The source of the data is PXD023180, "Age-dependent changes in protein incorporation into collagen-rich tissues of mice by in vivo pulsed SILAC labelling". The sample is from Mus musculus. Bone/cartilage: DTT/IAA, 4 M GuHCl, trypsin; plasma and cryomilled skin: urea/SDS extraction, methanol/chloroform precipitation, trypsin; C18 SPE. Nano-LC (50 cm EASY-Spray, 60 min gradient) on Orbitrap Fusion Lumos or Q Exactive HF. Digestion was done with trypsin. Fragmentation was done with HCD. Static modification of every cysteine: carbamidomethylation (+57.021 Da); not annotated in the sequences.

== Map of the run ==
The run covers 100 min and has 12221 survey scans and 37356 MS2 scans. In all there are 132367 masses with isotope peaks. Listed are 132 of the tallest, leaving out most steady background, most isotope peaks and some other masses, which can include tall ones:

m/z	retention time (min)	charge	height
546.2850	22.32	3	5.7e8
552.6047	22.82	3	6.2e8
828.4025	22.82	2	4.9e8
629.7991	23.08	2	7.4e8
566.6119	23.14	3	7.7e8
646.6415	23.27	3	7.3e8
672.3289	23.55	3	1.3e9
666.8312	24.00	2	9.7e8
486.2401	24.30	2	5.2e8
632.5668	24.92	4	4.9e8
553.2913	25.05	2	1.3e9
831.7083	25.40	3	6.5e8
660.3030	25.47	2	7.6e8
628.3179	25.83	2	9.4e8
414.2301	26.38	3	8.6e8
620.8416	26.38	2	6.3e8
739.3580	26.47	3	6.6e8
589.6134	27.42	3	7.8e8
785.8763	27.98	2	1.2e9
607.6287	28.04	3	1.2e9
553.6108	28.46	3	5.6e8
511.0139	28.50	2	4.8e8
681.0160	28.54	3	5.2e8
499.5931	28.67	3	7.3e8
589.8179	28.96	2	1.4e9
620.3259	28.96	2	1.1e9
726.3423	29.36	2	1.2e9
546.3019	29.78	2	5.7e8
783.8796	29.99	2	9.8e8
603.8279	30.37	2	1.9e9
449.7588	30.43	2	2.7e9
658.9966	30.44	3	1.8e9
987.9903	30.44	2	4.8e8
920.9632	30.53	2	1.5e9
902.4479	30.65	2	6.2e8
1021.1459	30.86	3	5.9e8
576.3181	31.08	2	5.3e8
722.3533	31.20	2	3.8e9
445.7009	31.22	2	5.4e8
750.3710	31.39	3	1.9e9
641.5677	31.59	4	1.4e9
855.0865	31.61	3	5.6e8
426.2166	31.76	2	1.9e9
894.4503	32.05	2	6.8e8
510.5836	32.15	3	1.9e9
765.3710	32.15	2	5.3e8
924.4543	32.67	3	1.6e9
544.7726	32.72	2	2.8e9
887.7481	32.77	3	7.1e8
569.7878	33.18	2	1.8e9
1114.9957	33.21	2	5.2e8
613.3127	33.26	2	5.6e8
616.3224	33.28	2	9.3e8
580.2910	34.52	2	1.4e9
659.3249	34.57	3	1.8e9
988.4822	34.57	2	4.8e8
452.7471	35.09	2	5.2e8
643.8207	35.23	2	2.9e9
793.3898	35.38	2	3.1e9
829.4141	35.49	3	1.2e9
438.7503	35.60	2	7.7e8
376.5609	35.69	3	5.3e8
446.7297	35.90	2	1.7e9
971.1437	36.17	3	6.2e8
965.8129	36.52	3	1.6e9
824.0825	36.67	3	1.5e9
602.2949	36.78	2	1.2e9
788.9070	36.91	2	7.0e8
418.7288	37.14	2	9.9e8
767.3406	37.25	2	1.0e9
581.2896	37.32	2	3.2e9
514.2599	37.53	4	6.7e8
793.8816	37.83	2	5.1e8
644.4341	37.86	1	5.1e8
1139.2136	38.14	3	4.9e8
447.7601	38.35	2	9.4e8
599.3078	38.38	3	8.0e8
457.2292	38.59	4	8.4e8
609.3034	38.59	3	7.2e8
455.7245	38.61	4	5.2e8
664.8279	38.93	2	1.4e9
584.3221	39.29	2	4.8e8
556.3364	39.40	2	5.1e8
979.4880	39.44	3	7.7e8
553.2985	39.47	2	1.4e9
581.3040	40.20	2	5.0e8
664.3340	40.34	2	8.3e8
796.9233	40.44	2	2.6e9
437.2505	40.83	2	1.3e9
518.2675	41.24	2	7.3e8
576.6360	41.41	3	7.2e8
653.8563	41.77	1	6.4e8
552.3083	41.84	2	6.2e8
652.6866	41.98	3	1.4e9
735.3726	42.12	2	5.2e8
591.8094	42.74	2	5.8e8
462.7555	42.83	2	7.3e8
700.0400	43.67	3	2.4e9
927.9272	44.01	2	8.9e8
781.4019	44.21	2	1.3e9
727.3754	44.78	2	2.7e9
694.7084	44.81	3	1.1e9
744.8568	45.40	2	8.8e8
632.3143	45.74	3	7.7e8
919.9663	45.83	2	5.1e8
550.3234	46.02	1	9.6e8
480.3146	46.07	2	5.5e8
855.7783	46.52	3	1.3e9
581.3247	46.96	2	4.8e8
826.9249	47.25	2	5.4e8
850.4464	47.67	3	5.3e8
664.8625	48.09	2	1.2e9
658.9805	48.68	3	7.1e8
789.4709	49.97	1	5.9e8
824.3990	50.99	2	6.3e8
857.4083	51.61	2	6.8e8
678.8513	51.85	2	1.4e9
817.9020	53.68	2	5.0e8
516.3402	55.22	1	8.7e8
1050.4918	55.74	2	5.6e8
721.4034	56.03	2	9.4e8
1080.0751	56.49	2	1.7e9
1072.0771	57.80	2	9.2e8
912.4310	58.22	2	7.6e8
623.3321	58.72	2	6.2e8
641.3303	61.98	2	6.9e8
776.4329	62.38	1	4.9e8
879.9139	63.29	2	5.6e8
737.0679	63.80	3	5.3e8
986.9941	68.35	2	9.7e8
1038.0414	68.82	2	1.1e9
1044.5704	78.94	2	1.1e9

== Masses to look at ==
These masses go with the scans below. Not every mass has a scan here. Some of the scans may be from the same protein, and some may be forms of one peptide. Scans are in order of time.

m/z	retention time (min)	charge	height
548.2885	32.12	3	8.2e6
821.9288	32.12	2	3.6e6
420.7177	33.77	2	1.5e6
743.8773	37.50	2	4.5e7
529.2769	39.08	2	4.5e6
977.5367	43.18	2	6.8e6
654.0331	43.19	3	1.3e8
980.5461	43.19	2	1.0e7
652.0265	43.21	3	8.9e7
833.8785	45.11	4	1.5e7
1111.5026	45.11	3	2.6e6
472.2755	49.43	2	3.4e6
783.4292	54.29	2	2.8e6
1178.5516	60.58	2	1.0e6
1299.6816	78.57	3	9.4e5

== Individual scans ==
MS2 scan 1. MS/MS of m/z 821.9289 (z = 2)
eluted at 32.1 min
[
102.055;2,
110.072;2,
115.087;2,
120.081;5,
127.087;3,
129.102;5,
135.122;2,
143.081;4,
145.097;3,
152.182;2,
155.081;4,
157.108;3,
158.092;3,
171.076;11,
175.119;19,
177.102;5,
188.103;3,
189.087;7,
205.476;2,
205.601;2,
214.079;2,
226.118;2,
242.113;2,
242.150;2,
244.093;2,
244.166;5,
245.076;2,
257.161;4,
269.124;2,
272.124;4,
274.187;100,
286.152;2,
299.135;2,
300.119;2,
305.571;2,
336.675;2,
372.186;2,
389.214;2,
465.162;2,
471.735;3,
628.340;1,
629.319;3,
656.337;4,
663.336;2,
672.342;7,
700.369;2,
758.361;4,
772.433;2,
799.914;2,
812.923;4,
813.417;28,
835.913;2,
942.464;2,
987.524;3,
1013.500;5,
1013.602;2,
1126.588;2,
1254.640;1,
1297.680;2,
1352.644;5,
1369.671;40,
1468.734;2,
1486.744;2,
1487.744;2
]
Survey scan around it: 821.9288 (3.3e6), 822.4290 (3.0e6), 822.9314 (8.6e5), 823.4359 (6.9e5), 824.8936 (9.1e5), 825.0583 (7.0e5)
Ions assigned:
ion	m/z
y1+	175.119
y2+	274.187
y3+	389.214
y7+	772.433
y9+	987.524
y13+	1486.744
b2+	286.152
b5+	656.337
b8+	942.464
b8++	471.735
b9+	1013.500
b10+	1126.588
b11+	1254.640
b12+	1369.671
b13+	1468.734
y1-H2O+	157.108
y1-NH3+	158.092
y2-NH3+	257.161
y3-NH3+	372.186
b2-NH3+	269.124
b12-NH3+	1352.644
a5+	628.340
p-H2O++	812.923
p-NH3++	813.417
AA-CO internal	115.087
AA internal	143.081
LQ internal	242.150
QD internal	244.093
imm. E	102.055
y13+ isotope	1487.744
Peptide call: RELQETNAALQDVR - 0.99

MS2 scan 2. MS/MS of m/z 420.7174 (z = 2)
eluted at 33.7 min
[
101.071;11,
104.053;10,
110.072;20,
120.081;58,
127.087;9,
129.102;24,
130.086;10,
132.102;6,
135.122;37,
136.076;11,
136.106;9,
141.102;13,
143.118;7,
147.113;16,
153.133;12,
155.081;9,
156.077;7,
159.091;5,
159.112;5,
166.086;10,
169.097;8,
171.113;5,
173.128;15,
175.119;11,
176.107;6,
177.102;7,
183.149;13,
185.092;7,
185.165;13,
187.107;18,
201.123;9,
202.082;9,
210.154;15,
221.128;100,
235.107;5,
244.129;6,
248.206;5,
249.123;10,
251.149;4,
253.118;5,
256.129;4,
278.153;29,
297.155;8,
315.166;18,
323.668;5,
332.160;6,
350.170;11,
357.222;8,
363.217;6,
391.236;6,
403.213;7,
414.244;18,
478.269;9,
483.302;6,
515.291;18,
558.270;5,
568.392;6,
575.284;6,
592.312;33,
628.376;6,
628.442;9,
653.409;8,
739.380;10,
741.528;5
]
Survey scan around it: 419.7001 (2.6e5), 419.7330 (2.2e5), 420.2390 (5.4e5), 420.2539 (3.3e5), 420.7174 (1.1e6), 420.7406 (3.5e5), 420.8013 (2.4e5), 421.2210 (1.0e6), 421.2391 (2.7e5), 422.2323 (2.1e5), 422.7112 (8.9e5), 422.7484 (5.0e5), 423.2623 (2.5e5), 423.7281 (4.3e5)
Ions assigned:
ion	m/z
y1+	147.113
y2+	278.153
y3+	391.236
y4+	478.269
y5+	592.312
y6+	739.380
b2+	249.123
y1-H2O+	129.102
y1-NH3+	130.086
y5-NH3+	575.284
a2+	221.128
NSI-H2O internal	297.155
NSI internal	315.166
imm. M	104.053
imm. F	120.081
Peptide call: TFNSIMK - 0.99

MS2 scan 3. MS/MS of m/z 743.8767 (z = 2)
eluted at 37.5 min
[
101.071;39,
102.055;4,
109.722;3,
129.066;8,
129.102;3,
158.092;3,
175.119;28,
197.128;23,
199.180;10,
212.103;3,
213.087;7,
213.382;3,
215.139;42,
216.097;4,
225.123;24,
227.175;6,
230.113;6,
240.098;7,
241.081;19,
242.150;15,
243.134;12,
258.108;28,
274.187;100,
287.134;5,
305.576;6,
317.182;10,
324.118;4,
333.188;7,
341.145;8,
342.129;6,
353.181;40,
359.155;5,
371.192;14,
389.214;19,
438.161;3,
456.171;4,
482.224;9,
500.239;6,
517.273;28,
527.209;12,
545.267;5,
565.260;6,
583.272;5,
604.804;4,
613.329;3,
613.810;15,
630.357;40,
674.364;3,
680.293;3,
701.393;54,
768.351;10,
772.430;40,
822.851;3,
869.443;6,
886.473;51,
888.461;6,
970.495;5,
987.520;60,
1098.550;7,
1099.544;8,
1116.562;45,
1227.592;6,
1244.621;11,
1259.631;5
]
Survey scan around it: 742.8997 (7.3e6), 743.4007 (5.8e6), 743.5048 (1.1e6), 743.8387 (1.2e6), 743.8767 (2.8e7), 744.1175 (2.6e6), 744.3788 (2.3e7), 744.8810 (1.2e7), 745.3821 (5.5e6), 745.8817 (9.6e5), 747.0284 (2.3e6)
Relative to scan 1, this peptide measures about 156.10 Da lighter. Shared peaks include that scan's y1+, y2+, y3+, y7+ and y9+. Moved by the same mass: scan 1's b5+ to 500.239 (b4+ here), b11+ to 1098.550 (b10+ here).
Ions assigned:
ion	m/z
y1+	175.119
y2+	274.187
y3+	389.214
y4+	517.273
y5+	630.357
y6+	701.393
y7+	772.430
y8+	886.473
y9+	987.520
y10+	1116.562
y11+	1244.621
b2+	243.134
b3+	371.192
b4+	500.239
b10+	1098.550
y1-NH3+	158.092
y5-NH3+	613.329
y8-NH3+	869.443
y10-NH3+	1099.544
y11-NH3+	1227.592
y11-H2O++	613.810
b2-H2O+	225.123
b3-H2O+	353.181
b4-H2O+	482.224
b5-H2O+	583.272
b7-H2O+	768.351
a1+	102.055
a2+	215.139
TN internal	216.097
QE-CO internal	230.113
QE-H2O internal	240.098
LQ internal	242.150
QE internal	258.108
TNA internal	287.134
QET-H2O internal	341.145
QET internal	359.155
imm. Q	101.071
Peptide call: ELQETNAALQDVR - 0.99

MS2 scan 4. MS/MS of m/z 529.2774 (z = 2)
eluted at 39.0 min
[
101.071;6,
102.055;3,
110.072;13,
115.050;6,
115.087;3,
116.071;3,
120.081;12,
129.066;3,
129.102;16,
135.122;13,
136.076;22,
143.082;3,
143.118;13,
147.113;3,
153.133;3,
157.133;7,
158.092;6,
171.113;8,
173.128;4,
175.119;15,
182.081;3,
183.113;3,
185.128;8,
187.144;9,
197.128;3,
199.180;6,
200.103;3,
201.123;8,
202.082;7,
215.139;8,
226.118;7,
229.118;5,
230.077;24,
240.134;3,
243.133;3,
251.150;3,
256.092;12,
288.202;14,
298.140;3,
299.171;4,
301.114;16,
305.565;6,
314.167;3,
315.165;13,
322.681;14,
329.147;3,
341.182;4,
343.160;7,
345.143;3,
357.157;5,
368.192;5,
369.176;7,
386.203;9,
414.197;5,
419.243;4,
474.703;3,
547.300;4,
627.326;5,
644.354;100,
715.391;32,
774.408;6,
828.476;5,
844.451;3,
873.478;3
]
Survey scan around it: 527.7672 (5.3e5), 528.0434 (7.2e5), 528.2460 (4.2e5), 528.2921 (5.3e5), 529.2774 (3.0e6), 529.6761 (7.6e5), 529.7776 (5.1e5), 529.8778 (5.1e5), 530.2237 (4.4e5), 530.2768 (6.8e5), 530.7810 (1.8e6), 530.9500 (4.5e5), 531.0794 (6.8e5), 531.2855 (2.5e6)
Ions assigned:
ion	m/z
y1+	175.119
y2+	288.202
y3+	419.243
y4+	547.300
y5+	644.354
y5++	322.681
y6+	715.391
y7+	828.476
b2+	115.050
b3+	230.077
b4+	343.160
b5+	414.197
y1-NH3+	158.092
y5-NH3+	627.326
y5-NH3++	314.167
a3+	202.082
a4+	315.165
a5+	386.203
LA-CO internal	157.133
LA internal	185.128
DL-CO internal	201.123
PQ internal	226.118
DL internal	229.118
PQM internal	357.157
imm. Q	101.071
Peptide call: GGDLAPQMLR - 0.99

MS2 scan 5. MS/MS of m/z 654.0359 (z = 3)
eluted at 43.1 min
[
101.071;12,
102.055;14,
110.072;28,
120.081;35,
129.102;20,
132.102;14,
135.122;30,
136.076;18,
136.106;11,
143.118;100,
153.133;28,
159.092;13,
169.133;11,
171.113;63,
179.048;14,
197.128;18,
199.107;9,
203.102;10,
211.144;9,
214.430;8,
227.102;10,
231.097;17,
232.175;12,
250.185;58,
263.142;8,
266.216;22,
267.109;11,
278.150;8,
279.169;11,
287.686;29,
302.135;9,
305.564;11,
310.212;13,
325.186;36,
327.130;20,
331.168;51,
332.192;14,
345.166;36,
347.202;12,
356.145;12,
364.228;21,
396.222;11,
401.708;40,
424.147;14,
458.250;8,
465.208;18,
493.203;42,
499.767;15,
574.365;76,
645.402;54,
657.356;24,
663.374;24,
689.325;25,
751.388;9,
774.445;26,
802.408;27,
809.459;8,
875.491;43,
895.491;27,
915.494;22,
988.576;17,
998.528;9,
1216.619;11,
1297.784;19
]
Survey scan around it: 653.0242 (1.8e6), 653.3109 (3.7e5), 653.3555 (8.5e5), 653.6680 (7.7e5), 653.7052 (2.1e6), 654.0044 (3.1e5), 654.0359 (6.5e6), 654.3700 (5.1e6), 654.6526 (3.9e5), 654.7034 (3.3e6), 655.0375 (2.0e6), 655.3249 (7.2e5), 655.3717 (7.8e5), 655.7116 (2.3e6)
Ions assigned:
ion	m/z
y1+	153.133
y2+	250.185
y3+	364.228
y5+	574.365
y5++	287.686
y6+	645.402
y7+	774.445
y8+	875.491
y9+	988.576
y12+	1297.784
y16++	895.491
b2+	171.113
y1-H2O+	135.122
y1-NH3+	136.106
y2-H2O+	232.175
y3-NH3+	347.202
y5-NH3++	279.169
a2+	143.118
PV-CO internal	169.133
PV internal	197.128
PE-CO internal	199.107
TE-CO internal	203.102
PL internal	211.144
PE internal	227.102
TE internal	231.097
EH internal	267.109
TEA internal	302.135
PVL internal	310.212
PLN internal	325.186
PEE internal	356.145
APLN internal	396.222
PEEH internal	493.203
PEEHPV internal	689.325
imm. E	102.055
imm. H	110.072
Peptide call: VAPEEHPVLLTEAPLNPK[+6.0201] - 0.99

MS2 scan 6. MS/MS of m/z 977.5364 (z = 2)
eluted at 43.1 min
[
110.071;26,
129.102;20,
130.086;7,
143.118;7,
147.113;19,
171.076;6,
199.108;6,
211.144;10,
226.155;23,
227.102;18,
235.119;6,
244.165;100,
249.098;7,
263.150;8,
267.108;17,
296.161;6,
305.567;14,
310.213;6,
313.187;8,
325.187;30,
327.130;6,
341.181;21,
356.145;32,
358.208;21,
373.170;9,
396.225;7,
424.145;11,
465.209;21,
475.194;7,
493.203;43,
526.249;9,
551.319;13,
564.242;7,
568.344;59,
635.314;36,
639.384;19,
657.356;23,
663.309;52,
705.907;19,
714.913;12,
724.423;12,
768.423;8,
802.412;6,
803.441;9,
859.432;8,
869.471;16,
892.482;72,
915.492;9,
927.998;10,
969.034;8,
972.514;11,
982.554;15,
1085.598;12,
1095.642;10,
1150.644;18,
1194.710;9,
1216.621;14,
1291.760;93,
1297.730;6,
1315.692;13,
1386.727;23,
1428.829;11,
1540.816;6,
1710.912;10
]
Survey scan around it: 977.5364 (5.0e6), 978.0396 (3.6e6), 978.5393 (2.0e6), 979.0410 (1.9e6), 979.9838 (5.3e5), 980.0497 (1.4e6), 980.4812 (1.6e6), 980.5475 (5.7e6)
Relative to scan 5, the neutral mass is about 6.03 Da lighter. Shifted by that mass: scan 5's y2+ to 244.165, y3+ to 358.208, y5+ to 568.344, y6+ to 639.384, y7+ to 768.423.
Ions assigned:
ion	m/z
y1+	147.113
y2+	244.165
y3+	358.208
y5+	568.344
y6+	639.384
y7+	768.423
y8+	869.471
y9+	982.554
y10+	1095.642
y11+	1194.710
y12+	1291.760
y13+	1428.829
y13++	714.913
y16++	892.482
y17++	927.998
b5+	526.249
b6+	663.309
b8+	859.432
b9+	972.514
b10+	1085.598
b12+	1315.692
b13+	1386.727
b16+	1710.912
y1-H2O+	129.102
y1-NH3+	130.086
y2-H2O+	226.155
y3-NH3+	341.181
y5-NH3+	551.319
y13-H2O++	705.907
a2+	143.118
a6+	635.314
PE-CO internal	199.108
PL internal	211.144
PE internal	227.102
HP internal	235.119
EH-H2O internal	249.098
EH internal	267.108
PVL internal	310.213
PLN internal	325.187
PEE internal	356.145
APLN internal	396.225
PEEH internal	493.203
imm. H	110.071
Peptide call: VAPEEHPVLLTEAPLNPK - 0.99

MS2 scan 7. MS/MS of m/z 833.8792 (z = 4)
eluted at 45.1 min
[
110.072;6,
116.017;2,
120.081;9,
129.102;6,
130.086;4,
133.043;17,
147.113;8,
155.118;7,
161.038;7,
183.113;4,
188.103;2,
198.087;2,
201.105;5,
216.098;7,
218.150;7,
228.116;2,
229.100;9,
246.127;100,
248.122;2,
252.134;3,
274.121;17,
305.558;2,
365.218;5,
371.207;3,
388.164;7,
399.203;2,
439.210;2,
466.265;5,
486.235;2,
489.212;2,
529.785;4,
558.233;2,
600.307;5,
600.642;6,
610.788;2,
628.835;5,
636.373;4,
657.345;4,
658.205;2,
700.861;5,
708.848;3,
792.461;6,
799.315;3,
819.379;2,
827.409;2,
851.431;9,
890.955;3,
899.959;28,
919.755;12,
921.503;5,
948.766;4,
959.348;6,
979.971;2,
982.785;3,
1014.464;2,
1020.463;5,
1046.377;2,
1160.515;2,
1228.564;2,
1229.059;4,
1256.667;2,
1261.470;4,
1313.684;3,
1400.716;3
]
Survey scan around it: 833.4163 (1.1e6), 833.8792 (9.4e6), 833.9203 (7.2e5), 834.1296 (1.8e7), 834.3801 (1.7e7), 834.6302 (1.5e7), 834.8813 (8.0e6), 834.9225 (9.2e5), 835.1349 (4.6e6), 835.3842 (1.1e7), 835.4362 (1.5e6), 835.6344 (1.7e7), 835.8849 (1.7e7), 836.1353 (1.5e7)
Ions assigned:
ion	m/z
y1+	147.113
y2+	218.150
y3+	365.218
y3++	183.113
y4+	466.265
y6+	636.373
y8+	792.461
y9+	921.503
y10++	529.785
y12+	1256.667
y12++	628.835
y13+	1313.684
y13++	657.345
y14+	1400.716
y14++	700.861
y17++	851.431
y18++	899.959
y18+++	600.307
y19++	979.971
y23++	1228.564
y23+++	819.379
y26+++	919.755
y27+++	948.766
y29+++	1020.463
b2+	274.121
b3+	388.164
b4+	489.212
y1-H2O+	129.102
y1-NH3+	130.086
y18-H2O++	890.955
b5-H2O+	558.233
a1+	133.043
a2+	246.127
NT-CO internal	188.103
NT-H2O internal	198.087
NT internal	216.098
PPG internal	252.134
PPGF internal	399.203
PGFH internal	439.210
PPGFS internal	486.235
imm. H	110.072
imm. F	120.081
y18+++ isotope	600.642
y23++ isotope	1229.059
Peptide call: CINTSPGFHCEACPPGFSGPTHEGVGLTFAK - 0.99

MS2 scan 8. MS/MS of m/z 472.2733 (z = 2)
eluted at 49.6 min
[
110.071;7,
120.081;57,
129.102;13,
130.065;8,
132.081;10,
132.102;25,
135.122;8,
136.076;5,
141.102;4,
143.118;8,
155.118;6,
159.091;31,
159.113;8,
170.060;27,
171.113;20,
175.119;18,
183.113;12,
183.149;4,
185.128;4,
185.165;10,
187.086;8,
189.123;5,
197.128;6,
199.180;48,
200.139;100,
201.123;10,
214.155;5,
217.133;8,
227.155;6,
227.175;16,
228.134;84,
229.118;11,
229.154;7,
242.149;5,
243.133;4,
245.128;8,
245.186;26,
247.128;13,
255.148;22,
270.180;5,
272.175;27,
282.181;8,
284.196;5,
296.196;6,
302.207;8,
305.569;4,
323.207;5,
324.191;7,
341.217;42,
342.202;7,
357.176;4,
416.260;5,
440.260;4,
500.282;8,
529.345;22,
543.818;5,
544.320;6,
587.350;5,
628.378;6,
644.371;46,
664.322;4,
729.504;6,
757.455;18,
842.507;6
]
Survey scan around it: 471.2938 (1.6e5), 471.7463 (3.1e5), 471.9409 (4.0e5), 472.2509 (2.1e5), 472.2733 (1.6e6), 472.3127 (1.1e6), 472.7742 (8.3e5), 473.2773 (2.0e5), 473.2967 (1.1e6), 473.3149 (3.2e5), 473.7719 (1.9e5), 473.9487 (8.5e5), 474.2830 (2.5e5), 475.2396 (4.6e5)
Ions assigned: none made
Peptide call: no reliable match

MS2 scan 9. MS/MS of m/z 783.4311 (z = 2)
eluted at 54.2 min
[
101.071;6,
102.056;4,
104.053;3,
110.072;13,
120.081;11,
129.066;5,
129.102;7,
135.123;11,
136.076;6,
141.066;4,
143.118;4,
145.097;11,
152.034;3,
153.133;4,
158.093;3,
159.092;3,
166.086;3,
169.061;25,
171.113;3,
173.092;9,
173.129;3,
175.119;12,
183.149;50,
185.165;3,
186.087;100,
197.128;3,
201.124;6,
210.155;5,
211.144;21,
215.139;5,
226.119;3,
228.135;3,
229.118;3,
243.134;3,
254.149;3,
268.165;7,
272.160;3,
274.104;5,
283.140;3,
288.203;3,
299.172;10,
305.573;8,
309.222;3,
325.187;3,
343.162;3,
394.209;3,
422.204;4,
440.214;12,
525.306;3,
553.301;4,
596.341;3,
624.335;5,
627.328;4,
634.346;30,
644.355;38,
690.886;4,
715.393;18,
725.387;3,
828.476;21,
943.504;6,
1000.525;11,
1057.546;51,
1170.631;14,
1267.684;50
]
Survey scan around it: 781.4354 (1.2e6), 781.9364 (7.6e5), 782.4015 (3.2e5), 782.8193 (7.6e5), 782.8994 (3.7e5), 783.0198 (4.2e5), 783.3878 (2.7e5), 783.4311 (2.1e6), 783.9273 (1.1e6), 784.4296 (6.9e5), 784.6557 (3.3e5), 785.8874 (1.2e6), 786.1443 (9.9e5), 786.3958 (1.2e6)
Relative to scan 4, the neutral mass is about 508.31 Da heavier. Shared peaks include that scan's y1+, y2+, y5+, y6+ and y7+.
Ions assigned:
ion	m/z
y1+	175.119
y2+	288.203
y5+	644.355
y6+	715.393
y7+	828.476
y8+	943.504
y9+	1000.525
y10+	1057.546
y11+	1170.631
y12+	1267.684
y12++	634.346
y13++	690.886
b2+	186.087
b3+	299.172
y5-NH3+	627.328
b2-NH3+	169.061
a2+	158.093
LG-CO internal	143.118
LG internal	171.113
IP-CO internal	183.149
DL-CO internal	201.124
IP internal	211.144
PQ internal	226.119
LGG internal	228.135
DL internal	229.118
PLG internal	268.165
PLGG internal	325.187
LGGD internal	343.162
PLGGD internal	440.214
PLGGDL internal	553.301
imm. Q	101.071
imm. M	104.053
Peptide call: GQIPLGGDLAPQMLR - 0.90

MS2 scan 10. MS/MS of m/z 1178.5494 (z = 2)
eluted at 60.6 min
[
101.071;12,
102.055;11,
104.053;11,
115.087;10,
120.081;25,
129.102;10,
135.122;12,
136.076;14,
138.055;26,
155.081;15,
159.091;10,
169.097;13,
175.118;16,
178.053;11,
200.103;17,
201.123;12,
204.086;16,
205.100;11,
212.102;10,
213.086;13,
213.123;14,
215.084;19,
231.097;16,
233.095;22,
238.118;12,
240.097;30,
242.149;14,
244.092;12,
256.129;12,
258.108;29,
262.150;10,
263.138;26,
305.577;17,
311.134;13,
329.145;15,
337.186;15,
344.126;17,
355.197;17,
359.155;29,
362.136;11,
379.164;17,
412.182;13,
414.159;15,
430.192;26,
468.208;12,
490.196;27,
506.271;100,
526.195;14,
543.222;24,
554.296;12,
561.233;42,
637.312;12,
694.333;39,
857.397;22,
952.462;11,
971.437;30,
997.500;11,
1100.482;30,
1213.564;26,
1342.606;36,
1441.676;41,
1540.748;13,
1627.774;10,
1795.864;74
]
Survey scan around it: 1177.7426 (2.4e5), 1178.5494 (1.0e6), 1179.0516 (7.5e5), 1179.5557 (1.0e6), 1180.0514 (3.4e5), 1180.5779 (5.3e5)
Ions assigned:
ion	m/z
y1+	175.118
y2+	262.150
y4+	506.271
y5+	637.312
y6+	694.333
y7+	857.397
y8+	971.437
y9+	1100.482
y10+	1213.564
y11+	1342.606
y12+	1441.676
y13+	1540.748
y14+	1627.774
y16+	1795.864
b2+	233.095
b3+	362.136
b4+	490.196
b5+	561.233
b2-H2O+	215.084
b3-H2O+	344.126
b5-H2O+	543.222
a2+	205.100
AP internal	169.097
QA internal	200.103
TE-H2O internal	213.086
TE internal	231.097
PAS-H2O internal	238.118
EQ-H2O internal	240.097
EN internal	244.092
PAS internal	256.129
EQ internal	258.108
EQA-H2O internal	311.134
EQA internal	329.145
PASV internal	355.197
TEQ internal	359.155
TEQA internal	430.192
imm. Q	101.071
imm. E	102.055
imm. M	104.053
imm. F	120.081
imm. Y	136.076
Peptide call: MTEQAPASVVELENYGMPFSR - 0.99

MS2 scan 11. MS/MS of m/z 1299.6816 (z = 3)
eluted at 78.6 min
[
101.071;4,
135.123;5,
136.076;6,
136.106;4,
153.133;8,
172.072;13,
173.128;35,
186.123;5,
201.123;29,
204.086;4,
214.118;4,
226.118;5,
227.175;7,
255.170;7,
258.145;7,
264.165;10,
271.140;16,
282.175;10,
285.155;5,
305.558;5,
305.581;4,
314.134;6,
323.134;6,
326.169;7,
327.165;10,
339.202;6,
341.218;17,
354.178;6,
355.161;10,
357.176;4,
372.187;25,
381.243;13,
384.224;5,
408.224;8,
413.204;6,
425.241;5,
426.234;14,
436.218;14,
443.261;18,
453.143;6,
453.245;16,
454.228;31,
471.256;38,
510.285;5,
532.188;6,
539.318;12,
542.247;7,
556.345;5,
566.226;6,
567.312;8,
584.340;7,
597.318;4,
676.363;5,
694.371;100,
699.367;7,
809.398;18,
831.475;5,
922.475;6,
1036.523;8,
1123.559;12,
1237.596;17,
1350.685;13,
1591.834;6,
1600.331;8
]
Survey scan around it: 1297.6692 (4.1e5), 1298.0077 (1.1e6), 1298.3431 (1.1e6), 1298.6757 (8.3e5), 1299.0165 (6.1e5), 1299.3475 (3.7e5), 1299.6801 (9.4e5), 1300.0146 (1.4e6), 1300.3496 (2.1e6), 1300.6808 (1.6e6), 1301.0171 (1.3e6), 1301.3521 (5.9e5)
Ions assigned:
ion	m/z
y1+	153.133
y2+	282.175
y3+	381.243
y4+	510.285
y5+	597.318
y6+	694.371
y7+	809.398
y8+	922.475
y9+	1036.523
y10+	1123.559
y11+	1237.596
y12+	1350.685
y14+	1591.834
b2+	201.123
b3+	258.145
b4+	372.187
b5+	471.256
b6+	584.340
b7+	699.367
y1-H2O+	135.123
y1-NH3+	136.106
y2-H2O+	264.165
y6-H2O+	676.363
b4-H2O+	354.178
b4-NH3+	355.161
b5-H2O+	453.245
b5-NH3+	454.228
b6-NH3+	567.312
a2+	173.128
a5+	443.261
a6+	556.345
GN internal	172.072
NV-CO internal	186.123
NV internal	214.118
LL internal	227.175
GNV internal	271.140
LGN internal	285.155
PSE internal	314.134
IDP internal	326.169
LLN internal	341.218
DQL internal	357.176
LGNV internal	384.224
LDPS internal	413.204
VIDP internal	425.241
PSEVE internal	542.247
imm. Q	101.071
imm. Y	136.076
Peptide call: SLGNVIDPLDVIHGVSLQGLYDQLLNSNLDPSEVEK[+6.0201] - 0.99

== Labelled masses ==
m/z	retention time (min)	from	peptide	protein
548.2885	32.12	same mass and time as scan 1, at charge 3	RELQETNAALQDVR	Comp
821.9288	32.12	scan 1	RELQETNAALQDVR	Comp
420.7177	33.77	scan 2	TFNSIMK	Actb (or a close relative)
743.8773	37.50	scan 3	ELQETNAALQDVR	Comp
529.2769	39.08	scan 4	GGDLAPQMLR	Comp
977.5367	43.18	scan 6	VAPEEHPVLLTEAPLNPK	Actb (or a close relative)
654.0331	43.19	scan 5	VAPEEHPVLLTEAPLNPK[+6.0201]	Actb (or a close relative)
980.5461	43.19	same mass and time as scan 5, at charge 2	VAPEEHPVLLTEAPLNPK[+6.0201]	Actb (or a close relative)
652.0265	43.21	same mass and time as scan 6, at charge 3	VAPEEHPVLLTEAPLNPK	Actb (or a close relative)
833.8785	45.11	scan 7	CINTSPGFHCEACPPGFSGPTHEGVGLTFAK	Comp
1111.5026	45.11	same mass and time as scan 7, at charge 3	CINTSPGFHCEACPPGFSGPTHEGVGLTFAK	Comp
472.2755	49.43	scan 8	not assigned	-
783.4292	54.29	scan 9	GQIPLGGDLAPQMLR	Comp
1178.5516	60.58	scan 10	MTEQAPASVVELENYGMPFSR	Sdha
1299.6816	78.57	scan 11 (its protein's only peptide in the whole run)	SLGNVIDPLDVIHGVSLQGLYDQLLNSNLDPSEVEK[+6.0201]	Vars1 (rests on one peptide)

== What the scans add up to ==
- Scans 1, 3, 4, 7 and 9: 5 peptides of Cartilage oligomeric matrix protein (Comp, Q9R0G6). These scans cover residues 21-48 and 140-170 of its 755 residues.
- Scans 2, 5 and 6: 2 peptides of Actin, cytoplasmic 1 (Actb, P60710). These scans cover residues 96-113 and 278-284 of its 375 residues. Each could also come from a close relative.